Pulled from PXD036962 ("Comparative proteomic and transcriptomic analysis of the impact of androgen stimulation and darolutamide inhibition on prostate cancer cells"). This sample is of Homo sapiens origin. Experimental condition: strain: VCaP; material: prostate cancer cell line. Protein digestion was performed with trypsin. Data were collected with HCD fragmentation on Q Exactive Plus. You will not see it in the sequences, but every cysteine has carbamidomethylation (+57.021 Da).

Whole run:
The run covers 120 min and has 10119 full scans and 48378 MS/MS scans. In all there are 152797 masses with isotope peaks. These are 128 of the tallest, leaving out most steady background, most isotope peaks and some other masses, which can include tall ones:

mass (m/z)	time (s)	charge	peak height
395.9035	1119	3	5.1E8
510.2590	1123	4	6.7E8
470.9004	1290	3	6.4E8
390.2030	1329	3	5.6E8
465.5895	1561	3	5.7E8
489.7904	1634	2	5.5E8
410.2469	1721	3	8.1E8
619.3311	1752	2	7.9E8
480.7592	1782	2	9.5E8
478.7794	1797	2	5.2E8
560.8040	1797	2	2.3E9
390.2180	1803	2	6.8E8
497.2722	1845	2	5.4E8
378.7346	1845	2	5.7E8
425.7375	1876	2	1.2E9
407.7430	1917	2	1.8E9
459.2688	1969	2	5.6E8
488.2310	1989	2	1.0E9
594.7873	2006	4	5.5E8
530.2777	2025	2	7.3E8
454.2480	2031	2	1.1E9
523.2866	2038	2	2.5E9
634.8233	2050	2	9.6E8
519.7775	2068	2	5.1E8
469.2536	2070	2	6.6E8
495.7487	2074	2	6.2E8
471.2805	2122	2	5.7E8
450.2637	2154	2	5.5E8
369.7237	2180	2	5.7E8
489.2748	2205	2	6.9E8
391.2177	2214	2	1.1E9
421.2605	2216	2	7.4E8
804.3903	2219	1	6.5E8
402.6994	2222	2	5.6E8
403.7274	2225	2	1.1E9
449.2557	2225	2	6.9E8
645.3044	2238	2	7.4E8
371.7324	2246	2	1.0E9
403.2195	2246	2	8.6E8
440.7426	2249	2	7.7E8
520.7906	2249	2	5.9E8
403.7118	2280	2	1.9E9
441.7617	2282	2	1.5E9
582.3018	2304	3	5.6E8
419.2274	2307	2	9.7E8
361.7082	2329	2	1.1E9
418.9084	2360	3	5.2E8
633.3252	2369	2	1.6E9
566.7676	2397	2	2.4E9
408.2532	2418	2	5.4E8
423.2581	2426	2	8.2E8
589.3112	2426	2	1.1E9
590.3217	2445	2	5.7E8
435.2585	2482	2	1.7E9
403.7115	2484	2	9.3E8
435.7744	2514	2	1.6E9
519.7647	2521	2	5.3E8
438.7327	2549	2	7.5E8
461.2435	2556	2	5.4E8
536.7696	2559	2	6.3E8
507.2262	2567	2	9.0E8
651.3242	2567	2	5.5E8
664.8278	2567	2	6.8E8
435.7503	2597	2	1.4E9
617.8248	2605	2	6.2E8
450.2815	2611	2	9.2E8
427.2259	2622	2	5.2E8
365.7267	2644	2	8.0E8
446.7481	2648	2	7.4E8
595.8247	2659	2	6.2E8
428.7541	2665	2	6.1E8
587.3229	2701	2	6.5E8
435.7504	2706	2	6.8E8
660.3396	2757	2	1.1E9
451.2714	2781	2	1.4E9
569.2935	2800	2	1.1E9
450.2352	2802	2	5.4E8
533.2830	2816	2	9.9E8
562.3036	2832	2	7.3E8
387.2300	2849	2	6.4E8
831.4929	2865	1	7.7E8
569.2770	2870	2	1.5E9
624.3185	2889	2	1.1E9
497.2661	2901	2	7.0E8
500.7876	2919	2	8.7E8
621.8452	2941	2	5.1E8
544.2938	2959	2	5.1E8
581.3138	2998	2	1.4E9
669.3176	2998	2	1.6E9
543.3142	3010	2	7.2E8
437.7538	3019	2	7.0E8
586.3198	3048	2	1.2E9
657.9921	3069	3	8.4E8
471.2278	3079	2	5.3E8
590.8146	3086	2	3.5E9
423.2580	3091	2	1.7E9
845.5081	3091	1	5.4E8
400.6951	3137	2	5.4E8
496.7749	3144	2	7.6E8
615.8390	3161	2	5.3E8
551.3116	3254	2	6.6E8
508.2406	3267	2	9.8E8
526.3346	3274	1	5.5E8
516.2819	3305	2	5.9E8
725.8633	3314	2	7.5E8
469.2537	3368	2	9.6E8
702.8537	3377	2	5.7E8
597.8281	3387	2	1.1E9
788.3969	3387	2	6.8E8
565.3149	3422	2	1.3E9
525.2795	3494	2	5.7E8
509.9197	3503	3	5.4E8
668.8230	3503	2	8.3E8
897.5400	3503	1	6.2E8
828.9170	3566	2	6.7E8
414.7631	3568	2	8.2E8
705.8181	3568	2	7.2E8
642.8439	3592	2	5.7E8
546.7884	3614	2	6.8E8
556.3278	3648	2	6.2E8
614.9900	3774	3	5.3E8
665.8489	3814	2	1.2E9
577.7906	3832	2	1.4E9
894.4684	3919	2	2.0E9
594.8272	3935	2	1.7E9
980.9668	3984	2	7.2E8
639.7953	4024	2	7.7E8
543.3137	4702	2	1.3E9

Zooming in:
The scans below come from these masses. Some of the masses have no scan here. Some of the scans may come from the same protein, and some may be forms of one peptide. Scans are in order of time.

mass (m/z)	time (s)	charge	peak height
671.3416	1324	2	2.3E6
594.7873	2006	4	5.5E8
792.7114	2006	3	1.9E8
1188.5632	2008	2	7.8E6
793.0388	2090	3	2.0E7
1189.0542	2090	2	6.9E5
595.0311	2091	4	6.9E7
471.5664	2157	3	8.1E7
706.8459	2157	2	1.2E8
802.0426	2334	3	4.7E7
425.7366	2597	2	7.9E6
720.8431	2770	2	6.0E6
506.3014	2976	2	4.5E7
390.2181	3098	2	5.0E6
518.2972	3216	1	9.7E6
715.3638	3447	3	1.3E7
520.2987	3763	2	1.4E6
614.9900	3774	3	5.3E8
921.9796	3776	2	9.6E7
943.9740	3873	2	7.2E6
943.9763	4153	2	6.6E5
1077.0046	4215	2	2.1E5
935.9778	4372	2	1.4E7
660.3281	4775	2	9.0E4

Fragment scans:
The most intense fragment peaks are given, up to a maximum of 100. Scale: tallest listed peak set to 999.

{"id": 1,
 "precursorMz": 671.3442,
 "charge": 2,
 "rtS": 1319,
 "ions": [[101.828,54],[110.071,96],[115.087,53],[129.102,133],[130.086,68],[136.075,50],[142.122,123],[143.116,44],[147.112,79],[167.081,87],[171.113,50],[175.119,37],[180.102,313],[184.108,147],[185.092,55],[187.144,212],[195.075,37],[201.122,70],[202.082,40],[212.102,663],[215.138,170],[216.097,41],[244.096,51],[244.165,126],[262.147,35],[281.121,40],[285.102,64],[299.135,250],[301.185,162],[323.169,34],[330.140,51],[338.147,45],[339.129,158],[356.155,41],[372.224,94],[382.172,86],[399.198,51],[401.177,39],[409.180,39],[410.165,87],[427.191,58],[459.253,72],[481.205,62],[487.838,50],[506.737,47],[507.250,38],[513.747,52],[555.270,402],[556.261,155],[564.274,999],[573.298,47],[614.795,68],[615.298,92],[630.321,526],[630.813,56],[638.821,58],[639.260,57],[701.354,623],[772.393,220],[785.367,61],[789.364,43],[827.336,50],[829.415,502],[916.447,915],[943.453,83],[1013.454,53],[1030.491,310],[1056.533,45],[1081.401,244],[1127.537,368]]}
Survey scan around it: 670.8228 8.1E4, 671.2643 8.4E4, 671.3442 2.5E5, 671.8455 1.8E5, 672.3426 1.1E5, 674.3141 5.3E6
Match: ITPNSGAAGNSAGPK
How sure: near certain
Competing matches: none found
Peak annotations:
y1: 147.11
y2: 244.17
y3: 301.19
y4: 372.22
y5: 459.25
y6: 573.30
y7: 630.32
y8: 701.35
y9: 772.39
y10: 829.42
y11: 916.45
y12: 1030.49
y13: 1127.54
y13++: 564.27
y14++: 614.80
b2: 215.14
y1-H2O: 129.10
y1-NH3: 130.09
y12-NH3: 1013.45
y12-H2O++: 506.74
y13-H2O++: 555.27
a2: 187.14
internal-PN-CO: 184.11
internal-NS: 202.08
internal-PN: 212.10
internal-SGA: 216.10
internal-PNS-H2O: 281.12
internal-PNS: 299.14
internal-NSGA: 330.14
internal-PNSG: 356.16
internal-PNSGA: 427.19
y14++ isotope: 615.30

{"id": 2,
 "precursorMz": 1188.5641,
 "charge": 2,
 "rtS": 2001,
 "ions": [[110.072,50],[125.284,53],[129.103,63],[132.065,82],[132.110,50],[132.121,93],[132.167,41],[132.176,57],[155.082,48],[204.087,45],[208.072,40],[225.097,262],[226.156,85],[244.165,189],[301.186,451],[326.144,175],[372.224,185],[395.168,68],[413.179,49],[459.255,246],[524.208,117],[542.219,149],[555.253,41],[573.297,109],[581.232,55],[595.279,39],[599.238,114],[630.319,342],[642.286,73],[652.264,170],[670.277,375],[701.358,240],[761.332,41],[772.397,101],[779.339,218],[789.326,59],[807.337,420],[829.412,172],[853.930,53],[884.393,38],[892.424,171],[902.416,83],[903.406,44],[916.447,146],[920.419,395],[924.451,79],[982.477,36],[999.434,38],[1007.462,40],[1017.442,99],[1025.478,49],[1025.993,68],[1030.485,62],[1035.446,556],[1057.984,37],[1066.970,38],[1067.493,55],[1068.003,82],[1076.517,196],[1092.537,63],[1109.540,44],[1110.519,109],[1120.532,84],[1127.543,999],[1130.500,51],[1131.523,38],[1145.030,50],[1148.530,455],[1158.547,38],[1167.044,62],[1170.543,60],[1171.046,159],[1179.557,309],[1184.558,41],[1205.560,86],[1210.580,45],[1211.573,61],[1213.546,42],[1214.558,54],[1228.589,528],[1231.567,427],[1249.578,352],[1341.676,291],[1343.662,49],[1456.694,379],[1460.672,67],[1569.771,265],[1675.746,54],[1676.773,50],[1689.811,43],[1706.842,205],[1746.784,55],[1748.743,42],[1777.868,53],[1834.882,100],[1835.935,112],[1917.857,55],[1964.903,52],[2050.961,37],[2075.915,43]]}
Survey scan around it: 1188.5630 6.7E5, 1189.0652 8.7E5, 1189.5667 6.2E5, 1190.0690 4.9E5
Relative to scan 1, the neutral mass is about 1034.44 Da heavier. Shared peaks include scan 1's y6, y7, y8, y9, y10, y11, y12 and y13. Moved by the same mass: that scan's b2 to 1249.58 (b12 here).
Match: SHTSEGAHLDITPNSGAAGNSAGPK
How sure: near certain
Competing matches: none found
Peak annotations:
y2: 244.17
y3: 301.19
y4: 372.22
y5: 459.26
y6: 573.30
y7: 630.32
y8: 701.36
y9: 772.40
y10: 829.41
y11: 916.45
y12: 1030.49
y13: 1127.54
y14: 1228.59
y15: 1341.68
y16: 1456.69
y17: 1569.77
y18: 1706.84
y18++: 853.93
y19: 1777.87
y20: 1834.88
y21++: 982.48
y22: 2050.96
y22++: 1025.99
y23++: 1076.52
y24++: 1145.03
b2: 225.10
b3: 326.14
b4: 413.18
b5: 542.22
b6: 599.24
b7: 670.28
b8: 807.34
b9: 920.42
b10: 1035.45
b11: 1148.53
b12: 1249.58
b14: 1460.67
b17: 1675.75
b18: 1746.78
b19++: 902.42
b20: 1917.86
b22: 2075.92
b23++: 1066.97
y1-H2O: 129.10
y2-H2O: 226.16
y13-H2O: 1109.54
y13-NH3: 1110.52
y14-H2O: 1210.58
y14-NH3: 1211.57
y18-NH3: 1689.81
y23-H2O++: 1067.49
y23-NH3++: 1068.00
b4-H2O: 395.17
b5-H2O: 524.21
b6-H2O: 581.23
b7-H2O: 652.26
b8-H2O: 789.33
b10-H2O: 1017.44
b12-H2O: 1231.57
b23-H2O++: 1057.98
a7: 642.29
a8: 779.34
a9: 892.42
a11: 1120.53
precursor-H2O++: 1179.56
internal-GP: 155.08
imm(H): 110.07

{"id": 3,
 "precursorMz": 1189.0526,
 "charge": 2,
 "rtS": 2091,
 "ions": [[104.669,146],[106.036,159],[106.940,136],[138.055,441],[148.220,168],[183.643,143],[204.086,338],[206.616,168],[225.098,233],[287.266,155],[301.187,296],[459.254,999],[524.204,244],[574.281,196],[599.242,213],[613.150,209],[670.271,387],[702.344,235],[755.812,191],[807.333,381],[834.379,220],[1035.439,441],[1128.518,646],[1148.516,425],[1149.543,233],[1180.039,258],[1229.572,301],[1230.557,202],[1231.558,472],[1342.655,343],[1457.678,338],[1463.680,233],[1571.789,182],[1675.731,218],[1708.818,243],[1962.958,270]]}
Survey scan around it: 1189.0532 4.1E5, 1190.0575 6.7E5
Compared with scan 2, the neutral mass is about 0.98 Da heavier. Shared peaks include that scan's b2, b6, b7, b8, b10, b11, y3 and y5. Shifted by that mass: that scan's y6 to 574.28, y8 to 702.34, y13 to 1128.52, y14 to 1229.57, y15 to 1342.66.
Match: SHTSEGAHLDITPNSGAAGN(+0.98)SAGPK
How sure: near certain
Competing matches: none found
Peak annotations:
y3: 301.19
y5: 459.25
y6: 574.28
y8: 702.34
y13: 1128.52
y14: 1229.57
y15: 1342.66
y16: 1457.68
b2: 225.10
b6: 599.24
b7: 670.27
b8: 807.33
b10: 1035.44
b11: 1148.52
b5-H2O: 524.20
b12-H2O: 1231.56
precursor-H2O++: 1180.04

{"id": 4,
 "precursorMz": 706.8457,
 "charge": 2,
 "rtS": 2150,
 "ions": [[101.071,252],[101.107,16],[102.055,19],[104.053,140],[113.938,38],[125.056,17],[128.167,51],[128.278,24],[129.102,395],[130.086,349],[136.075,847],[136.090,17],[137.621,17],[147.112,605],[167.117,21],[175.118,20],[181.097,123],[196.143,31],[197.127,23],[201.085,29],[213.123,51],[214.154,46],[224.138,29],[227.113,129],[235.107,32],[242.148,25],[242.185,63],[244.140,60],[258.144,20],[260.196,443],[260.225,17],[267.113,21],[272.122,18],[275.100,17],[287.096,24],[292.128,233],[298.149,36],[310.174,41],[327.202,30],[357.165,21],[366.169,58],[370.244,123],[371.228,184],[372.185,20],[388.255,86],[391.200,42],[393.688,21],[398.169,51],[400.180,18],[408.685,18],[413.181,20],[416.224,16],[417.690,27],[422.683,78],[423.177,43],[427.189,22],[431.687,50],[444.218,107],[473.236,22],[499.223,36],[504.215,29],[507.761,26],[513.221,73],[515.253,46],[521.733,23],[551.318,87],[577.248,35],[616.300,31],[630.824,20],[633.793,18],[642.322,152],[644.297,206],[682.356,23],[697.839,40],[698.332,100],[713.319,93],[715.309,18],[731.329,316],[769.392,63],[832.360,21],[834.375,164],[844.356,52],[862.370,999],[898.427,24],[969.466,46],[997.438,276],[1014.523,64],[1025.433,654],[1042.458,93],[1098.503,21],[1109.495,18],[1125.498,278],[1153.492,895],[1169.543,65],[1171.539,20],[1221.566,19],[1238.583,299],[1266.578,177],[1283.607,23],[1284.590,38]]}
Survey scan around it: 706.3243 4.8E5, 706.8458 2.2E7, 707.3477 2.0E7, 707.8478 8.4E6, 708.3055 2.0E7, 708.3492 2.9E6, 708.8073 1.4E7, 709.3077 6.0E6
Match: SRAEAESMYQIK
How sure: near certain
Competing matches: none found
Peak annotations:
y1: 147.11
y2: 260.20
y3: 388.26
y4: 551.32
y5: 682.36
y6: 769.39
y7: 898.43
y8: 969.47
y9: 1098.50
y10: 1169.54
b2: 244.14
b4: 444.22
b5: 515.25
b6: 644.30
b7: 731.33
b7++: 366.17
b8: 862.37
b8++: 431.69
b9: 1025.43
b9++: 513.22
b10: 1153.49
b10++: 577.25
b11: 1266.58
b11++: 633.79
y1-H2O: 129.10
y1-NH3: 130.09
y2-H2O: 242.19
y3-H2O: 370.24
y3-NH3: 371.23
b2-NH3: 227.11
b3-NH3: 298.15
b4-NH3: 427.19
b7-H2O: 713.32
b7-H2O++: 357.17
b8-H2O: 844.36
b8-H2O++: 422.68
b8-NH3++: 423.18
b9-H2O++: 504.22
a4: 416.22
a6: 616.30
a8: 834.38
a9: 997.44
a10: 1125.50
a11: 1238.58
precursor-H2O++: 697.84
precursor-NH3++: 698.33
internal-AE: 201.09
internal-QI-CO: 214.15
internal-QI: 242.15
internal-AEA: 272.12
internal-YQ: 292.13
imm(Q): 101.07
imm(K): 101.11
imm(E): 102.06
imm(M): 104.05
imm(Y): 136.08

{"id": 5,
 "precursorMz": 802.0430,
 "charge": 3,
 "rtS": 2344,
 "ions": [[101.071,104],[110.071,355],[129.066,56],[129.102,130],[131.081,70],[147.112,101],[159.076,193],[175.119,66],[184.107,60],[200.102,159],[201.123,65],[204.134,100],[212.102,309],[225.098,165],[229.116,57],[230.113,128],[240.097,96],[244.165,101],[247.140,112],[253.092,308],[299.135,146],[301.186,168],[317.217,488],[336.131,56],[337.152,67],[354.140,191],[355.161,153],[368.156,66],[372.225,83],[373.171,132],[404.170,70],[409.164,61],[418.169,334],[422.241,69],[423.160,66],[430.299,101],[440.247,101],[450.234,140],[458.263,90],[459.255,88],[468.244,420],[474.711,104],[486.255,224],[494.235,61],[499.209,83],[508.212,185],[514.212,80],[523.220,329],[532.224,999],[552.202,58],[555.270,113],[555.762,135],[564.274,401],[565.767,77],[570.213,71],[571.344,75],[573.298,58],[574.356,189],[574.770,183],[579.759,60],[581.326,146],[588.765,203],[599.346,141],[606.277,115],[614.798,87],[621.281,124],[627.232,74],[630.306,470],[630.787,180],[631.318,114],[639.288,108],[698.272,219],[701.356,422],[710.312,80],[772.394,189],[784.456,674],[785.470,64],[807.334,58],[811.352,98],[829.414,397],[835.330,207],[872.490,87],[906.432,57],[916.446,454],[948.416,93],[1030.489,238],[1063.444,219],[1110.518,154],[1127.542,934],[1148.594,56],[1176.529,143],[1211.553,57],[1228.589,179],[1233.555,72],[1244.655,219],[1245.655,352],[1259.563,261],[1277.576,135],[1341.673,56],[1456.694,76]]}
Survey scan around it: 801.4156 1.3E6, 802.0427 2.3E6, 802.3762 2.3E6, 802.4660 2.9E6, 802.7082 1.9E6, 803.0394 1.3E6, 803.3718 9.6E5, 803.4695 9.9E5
Against scan 2, the neutral mass is about 27.99 Da heavier. Recurring here: scan 2's y9, y10, y11, y12, y13, y14, y15 and y16. Moved by the same mass: scan 2's b2 to 253.09, b3 to 354.14, b5 to 570.21, b6 to 627.23, b7 to 698.27.
Match: (+27.99)-SHTSEGAHLDITPNSGAAGNSAGPK
How sure: toss-up
Competing matches: S(+27.99)HTSEGAHLDITPNSGAAGNSAGPK, long shot; SHT(+27.99)SEGAHLDITPNSGAAGNSAGPK, long shot
The fragments leave the site open.
Peak annotations, taking the likeliest candidate:
y1: 147.11
y2: 244.17
y3: 301.19
y4: 372.23
y5: 459.26
y6: 573.30
y8: 701.36
y9: 772.39
y10: 829.41
y11: 916.45
y12: 1030.49
y13: 1127.54
y13++: 564.27
y14: 1228.59
y14++: 614.80
y15: 1341.67
y16: 1456.69
b2: 253.09
b3: 354.14
b5: 570.21
b6: 627.23
b7: 698.27
b8: 835.33
b8++: 418.17
b9: 948.42
b9++: 474.71
b10: 1063.44
b10++: 532.22
b11: 1176.53
b11++: 588.77
b12: 1277.58
b12++: 639.29
y1-H2O: 129.10
y13-NH3: 1110.52
y13-H2O++: 555.27
y13-NH3++: 555.76
y14-NH3: 1211.55
b3-H2O: 336.13
b4-H2O: 423.16
b5-H2O: 552.20
b8-H2O++: 409.16
b10-H2O++: 523.22
b11-H2O++: 579.76
b12-H2O: 1259.56
a2: 225.10
a8: 807.33
internal-GA-CO: 101.07
internal-GA: 129.07
internal-SA-CO: 131.08
internal-SA: 159.08
internal-PN-CO: 184.11
internal-GAA: 200.10
internal-LD-CO: 201.12
internal-PN: 212.10
internal-LD: 229.12
internal-PNS: 299.14
imm(H): 110.07

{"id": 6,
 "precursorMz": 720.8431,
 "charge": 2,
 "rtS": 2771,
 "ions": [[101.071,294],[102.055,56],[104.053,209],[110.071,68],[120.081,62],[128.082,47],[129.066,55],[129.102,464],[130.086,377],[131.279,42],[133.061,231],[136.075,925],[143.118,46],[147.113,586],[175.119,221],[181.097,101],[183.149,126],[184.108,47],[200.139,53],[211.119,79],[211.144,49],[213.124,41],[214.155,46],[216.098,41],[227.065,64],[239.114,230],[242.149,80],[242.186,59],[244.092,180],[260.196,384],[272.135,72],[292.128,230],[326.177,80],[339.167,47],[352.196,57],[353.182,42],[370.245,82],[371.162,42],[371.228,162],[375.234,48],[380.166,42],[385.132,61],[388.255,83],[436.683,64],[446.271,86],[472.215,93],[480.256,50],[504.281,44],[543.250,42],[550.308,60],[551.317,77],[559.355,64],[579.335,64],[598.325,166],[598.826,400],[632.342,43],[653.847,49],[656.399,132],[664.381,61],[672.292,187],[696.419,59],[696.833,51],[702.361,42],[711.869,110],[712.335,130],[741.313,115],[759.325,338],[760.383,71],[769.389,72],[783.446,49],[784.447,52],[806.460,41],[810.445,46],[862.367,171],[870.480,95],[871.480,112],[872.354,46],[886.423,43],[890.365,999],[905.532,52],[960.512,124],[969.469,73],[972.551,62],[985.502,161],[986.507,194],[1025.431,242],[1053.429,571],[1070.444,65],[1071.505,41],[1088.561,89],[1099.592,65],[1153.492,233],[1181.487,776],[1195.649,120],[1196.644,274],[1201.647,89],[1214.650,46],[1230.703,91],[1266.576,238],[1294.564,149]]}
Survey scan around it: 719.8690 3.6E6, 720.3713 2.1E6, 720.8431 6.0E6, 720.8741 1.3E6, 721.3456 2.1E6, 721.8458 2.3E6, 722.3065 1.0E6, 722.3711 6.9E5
Against scan 4, this peptide measures about 27.99 Da heavier. The peaks in common include that scan's y1, y2, y3, y4, y6 and y8. Shifted by that mass: that scan's b2 to 272.14, b4 to 472.22, b5 to 543.25, b6 to 672.29, b7 to 759.33.
Match: (+27.99)-SRAEAESMYQIK
How sure: toss-up
Competing matches: S(+27.99)RAEAESMYQIK, long shot
The fragments leave the site open.
Peak annotations, taking the likeliest candidate:
y1: 147.11
y2: 260.20
y3: 388.26
y4: 551.32
y6: 769.39
y8: 969.47
b2: 272.14
b4: 472.22
b5: 543.25
b6: 672.29
b7: 759.33
b7++: 380.17
b8: 890.37
b9: 1053.43
b10: 1181.49
b11: 1294.56
y1-H2O: 129.10
y1-NH3: 130.09
y2-H2O: 242.19
y3-H2O: 370.25
y3-NH3: 371.23
b7-H2O: 741.31
b7-H2O++: 371.16
b8-H2O: 872.35
b8-H2O++: 436.68
a8: 862.37
a9: 1025.43
a10: 1153.49
a11: 1266.58
precursor-NH3++: 712.34
internal-QI-CO: 214.16
internal-QI: 242.15
internal-YQ: 292.13
imm(Q): 101.07
imm(E): 102.06
imm(M): 104.05
imm(Y): 136.08

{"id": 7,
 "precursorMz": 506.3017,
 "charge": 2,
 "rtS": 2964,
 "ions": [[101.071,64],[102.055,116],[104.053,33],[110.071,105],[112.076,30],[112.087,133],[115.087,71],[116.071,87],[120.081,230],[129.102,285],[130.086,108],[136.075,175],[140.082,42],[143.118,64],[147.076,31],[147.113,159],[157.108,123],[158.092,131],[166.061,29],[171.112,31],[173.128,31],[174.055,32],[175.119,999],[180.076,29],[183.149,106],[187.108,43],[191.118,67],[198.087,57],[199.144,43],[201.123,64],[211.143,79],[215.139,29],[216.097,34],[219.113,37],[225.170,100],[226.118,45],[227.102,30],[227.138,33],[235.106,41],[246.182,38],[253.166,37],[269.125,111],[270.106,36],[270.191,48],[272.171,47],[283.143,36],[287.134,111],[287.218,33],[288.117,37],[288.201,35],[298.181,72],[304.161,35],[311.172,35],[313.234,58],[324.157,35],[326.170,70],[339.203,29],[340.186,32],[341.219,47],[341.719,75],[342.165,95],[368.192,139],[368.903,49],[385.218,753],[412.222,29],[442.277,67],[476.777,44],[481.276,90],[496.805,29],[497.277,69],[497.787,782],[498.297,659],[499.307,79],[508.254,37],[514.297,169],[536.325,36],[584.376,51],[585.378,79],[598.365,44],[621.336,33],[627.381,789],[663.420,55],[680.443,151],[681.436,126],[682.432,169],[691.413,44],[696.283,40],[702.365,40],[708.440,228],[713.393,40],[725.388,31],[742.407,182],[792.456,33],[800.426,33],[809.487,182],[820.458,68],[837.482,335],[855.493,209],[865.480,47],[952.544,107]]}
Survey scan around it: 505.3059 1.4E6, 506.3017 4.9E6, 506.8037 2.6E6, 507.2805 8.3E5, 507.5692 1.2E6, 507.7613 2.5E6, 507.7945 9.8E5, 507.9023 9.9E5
Match: RLDLPIER
How sure: near certain
Competing matches: none found
Peak annotations:
y1: 175.12
y2: 304.16
y4: 514.30
y5: 627.38
y6: 742.41
y7: 855.49
b2: 270.19
b3: 385.22
b5++: 298.18
b6: 708.44
b7: 837.48
y1-H2O: 157.11
y1-NH3: 158.09
y2-NH3: 287.13
y6-NH3: 725.39
b2-NH3: 253.17
b3-NH3: 368.19
b4-NH3: 481.28
b6-NH3: 691.41
b7-NH3: 820.46
a6: 680.44
a7: 809.49
precursor-NH3++: 497.79
internal-LP-CO: 183.15
internal-LP: 211.14
internal-DLP: 326.17
internal-PIE: 340.19
imm(E): 102.06
imm(R-NH3): 112.09

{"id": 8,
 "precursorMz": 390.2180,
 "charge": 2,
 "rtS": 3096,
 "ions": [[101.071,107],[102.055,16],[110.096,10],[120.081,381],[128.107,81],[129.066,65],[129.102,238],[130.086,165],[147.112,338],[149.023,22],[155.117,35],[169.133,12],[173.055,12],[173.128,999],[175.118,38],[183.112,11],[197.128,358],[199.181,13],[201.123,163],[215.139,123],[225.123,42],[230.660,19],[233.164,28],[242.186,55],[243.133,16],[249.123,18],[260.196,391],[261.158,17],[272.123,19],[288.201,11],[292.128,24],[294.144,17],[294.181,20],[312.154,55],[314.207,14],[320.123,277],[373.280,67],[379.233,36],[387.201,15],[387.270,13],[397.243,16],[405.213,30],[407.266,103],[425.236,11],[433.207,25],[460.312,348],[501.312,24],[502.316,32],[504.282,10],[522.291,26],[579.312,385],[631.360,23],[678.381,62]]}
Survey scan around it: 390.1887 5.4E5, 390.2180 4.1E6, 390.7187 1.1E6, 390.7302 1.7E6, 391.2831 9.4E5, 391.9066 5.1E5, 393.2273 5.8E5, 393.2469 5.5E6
Match: TVGDFLK
How sure: near certain
Competing matches: none found
Peak annotations:
y1: 147.11
y2: 260.20
y3: 407.27
y4: 522.29
y5: 579.31
y6: 678.38
b2: 201.12
y1-H2O: 129.10
y1-NH3: 130.09
y2-H2O: 242.19
y4-H2O: 504.28
b2-H2O: 183.11
a2: 173.13
internal-GD: 173.06
internal-FL-CO: 233.16
internal-FL: 261.16
internal-VGD: 272.12
internal-GDF: 320.12
internal-GDFL: 433.21
imm(F): 120.08

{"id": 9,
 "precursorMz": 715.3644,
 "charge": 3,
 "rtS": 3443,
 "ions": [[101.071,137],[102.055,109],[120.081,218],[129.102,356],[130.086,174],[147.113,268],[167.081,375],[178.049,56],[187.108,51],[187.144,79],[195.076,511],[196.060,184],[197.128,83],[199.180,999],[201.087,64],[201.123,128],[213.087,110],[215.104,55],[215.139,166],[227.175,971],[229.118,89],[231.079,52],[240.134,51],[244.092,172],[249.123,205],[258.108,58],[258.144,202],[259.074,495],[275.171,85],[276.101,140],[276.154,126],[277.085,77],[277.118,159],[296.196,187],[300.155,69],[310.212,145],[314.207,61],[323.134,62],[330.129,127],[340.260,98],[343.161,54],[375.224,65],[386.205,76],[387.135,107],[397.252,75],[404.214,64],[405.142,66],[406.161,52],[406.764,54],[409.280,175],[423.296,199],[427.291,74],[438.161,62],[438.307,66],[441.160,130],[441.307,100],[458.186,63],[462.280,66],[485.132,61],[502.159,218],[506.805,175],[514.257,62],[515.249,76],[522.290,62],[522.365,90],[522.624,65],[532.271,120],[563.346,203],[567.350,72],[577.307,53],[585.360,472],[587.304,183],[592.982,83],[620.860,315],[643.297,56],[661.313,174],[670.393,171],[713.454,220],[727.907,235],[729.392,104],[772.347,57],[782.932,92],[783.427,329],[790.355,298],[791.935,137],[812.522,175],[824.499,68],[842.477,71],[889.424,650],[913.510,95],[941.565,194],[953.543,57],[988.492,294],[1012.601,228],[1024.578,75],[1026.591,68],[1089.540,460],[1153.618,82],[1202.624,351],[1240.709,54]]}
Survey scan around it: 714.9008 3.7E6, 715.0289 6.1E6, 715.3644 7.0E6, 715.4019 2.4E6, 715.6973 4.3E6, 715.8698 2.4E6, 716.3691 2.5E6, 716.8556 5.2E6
Match: (+42.01)-SREM(+15.99)QDVDLAEVKPLVEK
How sure: very likely
Competing matches: none found
Peak annotations:
y1: 147.11
y2: 276.15
y3: 375.22
y5: 585.36
y6: 713.45
y7: 812.52
y7++: 406.76
y8: 941.57
y9: 1012.60
y9++: 506.81
y10++: 563.35
y11: 1240.71
y11++: 620.86
y12++: 670.39
y13++: 727.91
y14++: 791.94
y15+++: 577.31
y1-H2O: 129.10
y1-NH3: 130.09
y2-H2O: 258.14
y5-H2O: 567.35
y8-H2O++: 462.28
y14-H2O++: 782.93
y14-NH3++: 783.43
a1: 102.06
internal-DLA: 300.16
internal-PLV: 310.21
internal-DVD: 330.13
internal-QDV: 343.16
internal-EM(+15.99)Q-H2O: 387.14
internal-EM(+15.99)Q: 405.14
internal-VKPL: 438.31
internal-QDVD: 458.19
imm(Q): 101.07
Likely co-fragmented peptide: IIITVVEEQEQK [z=2] - b2 227.18, y2 275.17, b3 340.26, y3 404.21, b4 441.31, y4 532.27, y5 661.31, y6 790.36, y7 889.42, y8 988.49, y9 1089.54, y10 1202.62

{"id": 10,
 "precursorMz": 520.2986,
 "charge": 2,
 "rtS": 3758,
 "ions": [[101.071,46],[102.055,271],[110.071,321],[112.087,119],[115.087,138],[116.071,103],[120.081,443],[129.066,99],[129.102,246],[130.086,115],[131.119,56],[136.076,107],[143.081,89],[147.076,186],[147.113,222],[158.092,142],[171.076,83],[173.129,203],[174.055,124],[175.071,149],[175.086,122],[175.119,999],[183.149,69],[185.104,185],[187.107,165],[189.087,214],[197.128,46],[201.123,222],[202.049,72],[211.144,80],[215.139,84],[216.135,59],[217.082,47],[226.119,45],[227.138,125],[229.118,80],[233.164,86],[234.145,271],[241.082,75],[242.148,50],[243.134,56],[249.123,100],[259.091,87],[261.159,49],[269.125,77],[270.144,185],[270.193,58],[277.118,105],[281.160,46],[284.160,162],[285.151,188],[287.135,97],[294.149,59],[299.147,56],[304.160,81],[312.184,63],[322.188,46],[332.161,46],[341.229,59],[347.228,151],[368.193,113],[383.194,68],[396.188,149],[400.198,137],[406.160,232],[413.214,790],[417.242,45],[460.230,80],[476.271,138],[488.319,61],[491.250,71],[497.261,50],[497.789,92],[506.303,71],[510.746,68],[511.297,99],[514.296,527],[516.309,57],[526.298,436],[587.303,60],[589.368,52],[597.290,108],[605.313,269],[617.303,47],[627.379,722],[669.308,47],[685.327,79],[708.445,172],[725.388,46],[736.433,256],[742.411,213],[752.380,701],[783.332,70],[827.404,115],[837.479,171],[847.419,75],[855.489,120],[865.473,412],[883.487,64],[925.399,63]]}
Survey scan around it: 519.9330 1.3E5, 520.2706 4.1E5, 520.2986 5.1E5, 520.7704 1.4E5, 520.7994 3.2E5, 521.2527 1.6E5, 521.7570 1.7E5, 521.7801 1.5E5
Against scan 7, the neutral mass is about 27.99 Da heavier. Recurring here: that scan's y1, y2, y4, y5, y6 and y7. Shifted by that mass, divided by the ion's charge: that scan's b3 to 413.21, b5++ to 312.18, b6 to 736.43, b7 to 865.47.
Match: (+27.99)-RLDLPIER
How sure: very likely
Competing matches: none found
Peak annotations:
y1: 175.12
y2: 304.16
y3: 417.24
y4: 514.30
y5: 627.38
y6: 742.41
y7: 855.49
b1: 185.10
b3: 413.21
b4: 526.30
b5++: 312.18
b6: 736.43
b7: 865.47
y1-NH3: 158.09
y2-NH3: 287.14
y6-NH3: 725.39
y7-H2O: 837.48
b2-NH3: 281.16
b3-NH3: 396.19
a2: 270.19
precursor-H2O++: 511.30
imm(E): 102.06
imm(R-NH3): 112.09

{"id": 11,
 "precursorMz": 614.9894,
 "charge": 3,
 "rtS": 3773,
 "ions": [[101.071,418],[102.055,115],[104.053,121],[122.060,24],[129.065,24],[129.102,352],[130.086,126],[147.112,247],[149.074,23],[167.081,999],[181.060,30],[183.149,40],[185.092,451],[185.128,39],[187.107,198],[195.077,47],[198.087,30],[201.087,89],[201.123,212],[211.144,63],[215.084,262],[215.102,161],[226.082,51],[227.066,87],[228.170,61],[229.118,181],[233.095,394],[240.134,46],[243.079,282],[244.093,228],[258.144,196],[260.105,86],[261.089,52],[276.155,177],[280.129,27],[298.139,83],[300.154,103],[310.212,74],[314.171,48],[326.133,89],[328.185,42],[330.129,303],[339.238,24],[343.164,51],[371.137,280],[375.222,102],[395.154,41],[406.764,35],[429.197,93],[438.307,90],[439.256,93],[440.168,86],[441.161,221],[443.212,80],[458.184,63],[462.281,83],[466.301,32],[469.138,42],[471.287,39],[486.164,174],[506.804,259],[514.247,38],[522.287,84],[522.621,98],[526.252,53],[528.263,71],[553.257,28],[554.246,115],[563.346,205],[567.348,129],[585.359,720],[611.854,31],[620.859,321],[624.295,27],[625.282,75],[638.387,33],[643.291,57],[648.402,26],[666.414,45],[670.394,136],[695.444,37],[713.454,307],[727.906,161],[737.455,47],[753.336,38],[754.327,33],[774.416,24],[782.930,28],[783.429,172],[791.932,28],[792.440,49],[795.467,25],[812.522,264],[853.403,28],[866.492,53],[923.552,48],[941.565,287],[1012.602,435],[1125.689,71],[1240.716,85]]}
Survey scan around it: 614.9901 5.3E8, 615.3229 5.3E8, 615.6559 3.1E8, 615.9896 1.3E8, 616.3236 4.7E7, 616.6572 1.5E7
Against scan 9, this peptide measures about 301.12 Da lighter. The peaks in common include that scan's y9, y9++, y10++, y11, y11++, y12++, y13++ and y14++.
Match: EMQDVDLAEVKPLVEK
How sure: near certain
Competing matches: none found
Peak annotations:
y1: 147.11
y2: 276.16
y3: 375.22
y5: 585.36
y6: 713.45
y7: 812.52
y7++: 406.76
y8: 941.57
y8++: 471.29
y9: 1012.60
y9++: 506.80
y10: 1125.69
y10++: 563.35
y11: 1240.72
y11++: 620.86
y12++: 670.39
y13++: 727.91
y14++: 791.93
b2: 261.09
y1-H2O: 129.10
y1-NH3: 130.09
y2-H2O: 258.14
y5-H2O: 567.35
y6-H2O: 695.44
y8-H2O: 923.55
y8-H2O++: 462.28
y11-H2O++: 611.85
y14-H2O++: 782.93
y14-NH3++: 783.43
b2-H2O: 243.08
b3-H2O: 371.14
b4-H2O: 486.16
a1: 102.06
a2: 233.10
internal-PL-CO: 183.15
internal-LA: 185.13
internal-DV-CO: 187.11
internal-AE: 201.09
internal-DL-CO: 201.12
internal-PL: 211.14
internal-DV: 215.10
internal-VK: 228.17
internal-DL: 229.12
internal-QD: 244.09
internal-MQ: 260.11
internal-DLA: 300.15
internal-PLV: 310.21
internal-LAE: 314.17
internal-VDL: 328.19
internal-DVD: 330.13
internal-KPL: 339.24
internal-DLAE: 429.20
internal-VKPL: 438.31
internal-PLVE: 439.26
internal-DVDL: 443.21
internal-QDVD: 458.18
imm(Q): 101.07
imm(M): 104.05
y14++ isotope: 792.44

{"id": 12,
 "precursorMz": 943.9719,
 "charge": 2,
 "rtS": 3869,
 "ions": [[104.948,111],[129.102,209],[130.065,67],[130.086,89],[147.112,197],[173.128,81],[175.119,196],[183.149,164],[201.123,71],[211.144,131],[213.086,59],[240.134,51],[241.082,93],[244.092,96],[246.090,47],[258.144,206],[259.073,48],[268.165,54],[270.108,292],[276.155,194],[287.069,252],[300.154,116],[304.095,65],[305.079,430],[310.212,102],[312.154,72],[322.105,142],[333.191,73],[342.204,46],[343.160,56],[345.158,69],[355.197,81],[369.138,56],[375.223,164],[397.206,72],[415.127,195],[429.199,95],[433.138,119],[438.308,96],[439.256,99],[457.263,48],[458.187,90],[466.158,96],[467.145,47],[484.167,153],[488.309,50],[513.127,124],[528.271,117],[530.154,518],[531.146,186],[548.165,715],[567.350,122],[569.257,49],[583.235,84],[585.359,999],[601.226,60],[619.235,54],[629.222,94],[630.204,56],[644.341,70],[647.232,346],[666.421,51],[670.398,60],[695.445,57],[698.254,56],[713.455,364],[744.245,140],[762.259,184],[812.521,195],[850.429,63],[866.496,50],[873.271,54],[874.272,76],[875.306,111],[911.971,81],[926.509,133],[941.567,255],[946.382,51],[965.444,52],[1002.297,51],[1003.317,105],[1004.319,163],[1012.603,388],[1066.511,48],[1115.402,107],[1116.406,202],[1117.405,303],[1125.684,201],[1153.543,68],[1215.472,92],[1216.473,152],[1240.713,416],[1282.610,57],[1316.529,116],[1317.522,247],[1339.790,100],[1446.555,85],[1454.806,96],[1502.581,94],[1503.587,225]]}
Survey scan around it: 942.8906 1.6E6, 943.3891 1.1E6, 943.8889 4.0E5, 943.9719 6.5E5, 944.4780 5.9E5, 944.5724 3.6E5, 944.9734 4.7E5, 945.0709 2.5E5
Compared with scan 11, this peptide measures about 43.98 Da heavier. Shared peaks include scan 11's y5, y6, y7, y8, y9, y10, y11 and y12++. Moved by the same mass: that scan's b2 to 305.08.
Match: (+27.99)-EM(+15.99)QDVDLAEVKPLVEK
How sure: very likely
Competing matches: none found
Peak annotations:
y1: 147.11
y2: 276.16
y3: 375.22
y4: 488.31
y5: 585.36
y6: 713.46
y7: 812.52
y8: 941.57
y9: 1012.60
y10: 1125.68
y11: 1240.71
y12: 1339.79
y12++: 670.40
y13: 1454.81
b2: 305.08
b3: 433.14
b4: 548.17
b5: 647.23
b6: 762.26
b8: 946.38
y1-H2O: 129.10
y1-NH3: 130.09
y2-H2O: 258.14
y5-H2O: 567.35
y6-H2O: 695.45
b2-CH4SO: 241.08
b2-H2O: 287.07
b3-CH4SO: 369.14
b3-H2O: 415.13
b4-CH4SO: 484.17
b4-H2O: 530.15
b5-CH4SO: 583.24
b5-H2O: 629.22
b5-NH3: 630.20
b6-H2O: 744.25
a5: 619.24
precursor-CH4SO++: 911.97
internal-PL-CO: 183.15
internal-PL: 211.14
internal-QD: 244.09
internal-DLA: 300.15
internal-PLV: 310.21
internal-LVE: 342.20
internal-QDV: 343.16
internal-DLAE: 429.20
internal-VKPL: 438.31
internal-PLVE: 439.26
internal-QDVD: 458.19

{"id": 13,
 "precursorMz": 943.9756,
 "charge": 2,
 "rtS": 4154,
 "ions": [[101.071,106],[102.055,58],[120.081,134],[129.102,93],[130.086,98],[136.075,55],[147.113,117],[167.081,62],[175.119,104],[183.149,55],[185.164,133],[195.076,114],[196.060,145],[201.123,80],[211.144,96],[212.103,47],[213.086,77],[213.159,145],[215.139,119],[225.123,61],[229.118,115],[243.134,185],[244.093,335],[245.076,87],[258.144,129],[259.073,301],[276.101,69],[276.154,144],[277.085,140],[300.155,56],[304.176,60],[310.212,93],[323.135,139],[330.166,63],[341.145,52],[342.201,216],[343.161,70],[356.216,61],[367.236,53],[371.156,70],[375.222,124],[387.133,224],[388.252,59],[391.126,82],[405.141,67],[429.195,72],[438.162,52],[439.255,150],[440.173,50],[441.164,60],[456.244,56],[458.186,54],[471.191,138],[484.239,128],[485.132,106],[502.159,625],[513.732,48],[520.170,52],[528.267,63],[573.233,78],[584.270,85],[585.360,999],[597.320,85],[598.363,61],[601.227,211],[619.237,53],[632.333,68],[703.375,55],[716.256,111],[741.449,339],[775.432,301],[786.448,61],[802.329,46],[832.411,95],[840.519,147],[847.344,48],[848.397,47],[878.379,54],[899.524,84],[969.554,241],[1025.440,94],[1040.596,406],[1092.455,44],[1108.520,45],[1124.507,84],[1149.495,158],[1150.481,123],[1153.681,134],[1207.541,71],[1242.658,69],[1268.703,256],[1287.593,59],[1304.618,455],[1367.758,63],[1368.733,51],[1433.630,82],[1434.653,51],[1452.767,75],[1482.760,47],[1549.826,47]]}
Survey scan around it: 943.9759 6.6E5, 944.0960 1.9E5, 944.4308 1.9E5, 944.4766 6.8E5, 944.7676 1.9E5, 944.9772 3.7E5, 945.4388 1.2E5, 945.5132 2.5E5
Same precursor as scan 12, but 5 min later. A modification may sit on another residue here, which would move the fragments between the two sites. The peaks in common include that scan's y1, y2, y3 and y5.
Match: EM(+15.99)QDVDLAEVK(+27.99)PLVEK
How sure: very likely
Competing matches: none found
Peak annotations:
y1: 147.11
y2: 276.15
y3: 375.22
y5: 585.36
y6: 741.45
y7: 840.52
y8: 969.55
y9: 1040.60
y10: 1153.68
y11: 1268.70
b2: 277.09
b3: 405.14
b4: 520.17
b5: 619.24
b7: 847.34
y1-H2O: 129.10
y1-NH3: 130.09
y2-H2O: 258.14
b2-CH4SO: 213.09
b2-H2O: 259.07
b3-CH4SO: 341.15
b3-H2O: 387.13
b4-H2O: 502.16
b5-H2O: 601.23
b6-H2O: 716.26
a1: 102.06
internal-PL-CO: 183.15
internal-LV-CO: 185.16
internal-DL-CO: 201.12
internal-PL: 211.14
internal-LV: 213.16
internal-DL: 229.12
internal-QD: 244.09
internal-M(+15.99)Q: 276.10
internal-DLA: 300.16
internal-PLV: 310.21
internal-LVE: 342.20
internal-QDV: 343.16
internal-K(+27.99)PL: 367.24
internal-M(+15.99)QD: 391.13
internal-DLAE: 429.20
internal-PLVE: 439.26
internal-AEVK(+27.99): 456.24
internal-QDVD: 458.19
imm(Q): 101.07

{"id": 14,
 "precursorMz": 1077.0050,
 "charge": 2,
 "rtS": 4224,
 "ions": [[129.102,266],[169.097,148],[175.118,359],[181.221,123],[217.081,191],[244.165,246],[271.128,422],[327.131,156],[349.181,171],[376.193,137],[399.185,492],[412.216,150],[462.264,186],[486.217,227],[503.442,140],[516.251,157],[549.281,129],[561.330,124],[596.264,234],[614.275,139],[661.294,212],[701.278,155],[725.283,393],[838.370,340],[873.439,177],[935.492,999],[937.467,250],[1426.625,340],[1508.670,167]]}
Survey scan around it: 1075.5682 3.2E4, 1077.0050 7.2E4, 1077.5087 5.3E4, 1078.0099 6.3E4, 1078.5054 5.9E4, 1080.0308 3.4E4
Match: (+27.99)-ELQSQISDTSVVLSM(+15.99)DNSR
How sure: very likely
Competing matches: none found
Peak annotations:
y1: 175.12
y3: 376.19
y6: 725.28
y7: 838.37
y13: 1426.63
b2: 271.13
b3: 399.19
b4: 486.22
b5: 614.28
y8-CH4SO: 873.44
y12-H2O++: 661.29
b5-H2O: 596.26
internal-DT: 217.08

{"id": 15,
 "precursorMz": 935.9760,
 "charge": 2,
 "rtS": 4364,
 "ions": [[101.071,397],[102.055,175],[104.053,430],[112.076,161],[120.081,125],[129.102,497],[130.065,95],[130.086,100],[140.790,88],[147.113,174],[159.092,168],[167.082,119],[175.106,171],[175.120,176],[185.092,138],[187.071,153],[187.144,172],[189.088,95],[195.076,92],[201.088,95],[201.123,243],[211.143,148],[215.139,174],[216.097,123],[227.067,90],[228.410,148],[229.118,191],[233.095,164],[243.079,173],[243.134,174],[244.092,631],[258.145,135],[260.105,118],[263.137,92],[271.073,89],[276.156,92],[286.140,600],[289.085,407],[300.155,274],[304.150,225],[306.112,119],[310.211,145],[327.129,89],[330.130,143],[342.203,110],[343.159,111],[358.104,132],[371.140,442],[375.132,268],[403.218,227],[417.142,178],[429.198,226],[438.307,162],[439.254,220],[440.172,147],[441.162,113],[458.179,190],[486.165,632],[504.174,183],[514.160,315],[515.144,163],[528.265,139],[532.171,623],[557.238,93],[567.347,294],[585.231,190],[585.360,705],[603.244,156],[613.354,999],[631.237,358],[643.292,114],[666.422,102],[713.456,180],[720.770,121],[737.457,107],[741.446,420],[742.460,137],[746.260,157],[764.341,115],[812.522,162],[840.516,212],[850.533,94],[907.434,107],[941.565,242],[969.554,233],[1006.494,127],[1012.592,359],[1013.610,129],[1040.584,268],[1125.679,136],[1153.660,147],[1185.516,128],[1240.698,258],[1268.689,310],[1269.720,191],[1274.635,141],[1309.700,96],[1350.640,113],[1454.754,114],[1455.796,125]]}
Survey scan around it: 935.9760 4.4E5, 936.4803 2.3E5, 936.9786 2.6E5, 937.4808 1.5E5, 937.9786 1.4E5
Compared with scan 12, the neutral mass is about 15.99 Da lighter. Recurring here: that scan's y2, y5, y6, y7, y8, y9, y10 and y11. Shifted by that mass: scan 12's b2 to 289.09, b3 to 417.14, b4 to 532.17, b5 to 631.24, b6 to 746.26.
Match: (+27.99)-EMQDVDLAEVKPLVEK
How sure: very likely
Competing matches: none found
Peak annotations:
y1: 147.11
y2: 276.16
y5: 585.36
y6: 713.46
y7: 812.52
y8: 941.57
y9: 1012.59
y10: 1125.68
y11: 1240.70
b2: 289.09
b3: 417.14
b4: 532.17
b5: 631.24
b6: 746.26
y1-H2O: 129.10
y1-NH3: 130.09
y2-H2O: 258.15
y5-H2O: 567.35
b2-H2O: 271.07
b4-H2O: 514.16
b4-NH3: 515.14
a4: 504.17
a5: 603.24
internal-DLA: 300.16
internal-PLV: 310.21
internal-DVD: 330.13
internal-LVE: 342.20
internal-QDV: 343.16
internal-MQD: 375.13
internal-DLAE: 429.20
internal-VKPL: 438.31
internal-PLVE: 439.25
imm(Q): 101.07
imm(E): 102.06
imm(M): 104.05

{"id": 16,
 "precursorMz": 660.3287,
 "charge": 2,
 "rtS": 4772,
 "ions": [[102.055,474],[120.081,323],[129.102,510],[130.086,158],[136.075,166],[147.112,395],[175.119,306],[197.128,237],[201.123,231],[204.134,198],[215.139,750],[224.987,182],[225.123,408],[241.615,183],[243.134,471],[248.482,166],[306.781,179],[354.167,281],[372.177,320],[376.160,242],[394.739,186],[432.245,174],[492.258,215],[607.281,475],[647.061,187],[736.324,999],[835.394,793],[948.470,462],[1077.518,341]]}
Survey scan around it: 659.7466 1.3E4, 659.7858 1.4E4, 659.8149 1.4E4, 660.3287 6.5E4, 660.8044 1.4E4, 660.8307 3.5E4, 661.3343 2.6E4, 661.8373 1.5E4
Match: ELELVEDVW(+31.99)R
How sure: very likely
Competing matches: none found
Peak annotations:
y1: 175.12
y3: 492.26
y4: 607.28
y5: 736.32
y6: 835.39
y7: 948.47
y8: 1077.52
b2: 243.13
b3: 372.18
y2-NH3: 376.16
b2-H2O: 225.12
b3-H2O: 354.17
a1: 102.06
a2: 215.14

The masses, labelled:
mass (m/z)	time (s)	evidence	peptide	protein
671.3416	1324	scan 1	ITPNSGAAGNSAGPK	NDRG1
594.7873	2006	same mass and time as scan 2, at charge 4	SHTSEGAHLDITPNSGAAGNSAGPK	NDRG1
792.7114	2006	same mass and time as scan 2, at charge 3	SHTSEGAHLDITPNSGAAGNSAGPK	NDRG1
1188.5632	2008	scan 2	SHTSEGAHLDITPNSGAAGNSAGPK	NDRG1
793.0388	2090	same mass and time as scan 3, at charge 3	SHTSEGAHLDITPNSGAAGN(+0.98)SAGPK	NDRG1
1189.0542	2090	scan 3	SHTSEGAHLDITPNSGAAGN(+0.98)SAGPK	NDRG1
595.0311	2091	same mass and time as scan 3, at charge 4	SHTSEGAHLDITPNSGAAGN(+0.98)SAGPK	NDRG1
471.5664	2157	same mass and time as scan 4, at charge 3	SRAEAESMYQIK	KRT8 (or a close relative)
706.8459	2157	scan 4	SRAEAESMYQIK	KRT8 (or a close relative)
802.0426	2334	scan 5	(+27.99)-SHTSEGAHLDITPNSGAAGNSAGPK (uncertain)	NDRG1, if the peptide is right
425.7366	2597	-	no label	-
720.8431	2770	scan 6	(+27.99)-SRAEAESMYQIK (uncertain)	KRT8 (or a close relative), if the peptide is right
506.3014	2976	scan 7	RLDLPIER	CTPS1
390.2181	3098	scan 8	TVGDFLK	OAS3
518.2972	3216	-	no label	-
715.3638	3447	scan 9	(+42.01)-SREM(+15.99)QDVDLAEVKPLVEK	NDRG1
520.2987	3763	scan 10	(+27.99)-RLDLPIER	CTPS1
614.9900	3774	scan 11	EMQDVDLAEVKPLVEK	NDRG1
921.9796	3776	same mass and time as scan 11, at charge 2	EMQDVDLAEVKPLVEK	NDRG1
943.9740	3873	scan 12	(+27.99)-EM(+15.99)QDVDLAEVKPLVEK	NDRG1
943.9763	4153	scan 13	EM(+15.99)QDVDLAEVK(+27.99)PLVEK	NDRG1
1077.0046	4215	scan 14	(+27.99)-ELQSQISDTSVVLSM(+15.99)DNSR	KRT8 (or a close relative)
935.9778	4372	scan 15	(+27.99)-EMQDVDLAEVKPLVEK	NDRG1
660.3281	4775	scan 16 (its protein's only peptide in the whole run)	ELELVEDVW(+31.99)R	RILPL1 (rests on one peptide)

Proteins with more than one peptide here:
- Scans 1, 2, 3, 9, 11, 12, 13 and 15: 4 peptides of Protein NDRG1 (NDRG1, Q92597). These scans cover residues 2-19 and 364-388 of its 394 residues. Scan 5 may belong here too.
- Scans 4 and 14: 2 peptides of Keratin, type II cytoskeletal 8 (KRT8, P05787). These scans cover residues 234-252 and 274-285 of its 483 residues. 1 of the peptides could also come from a close relative. Scan 6 may belong here too.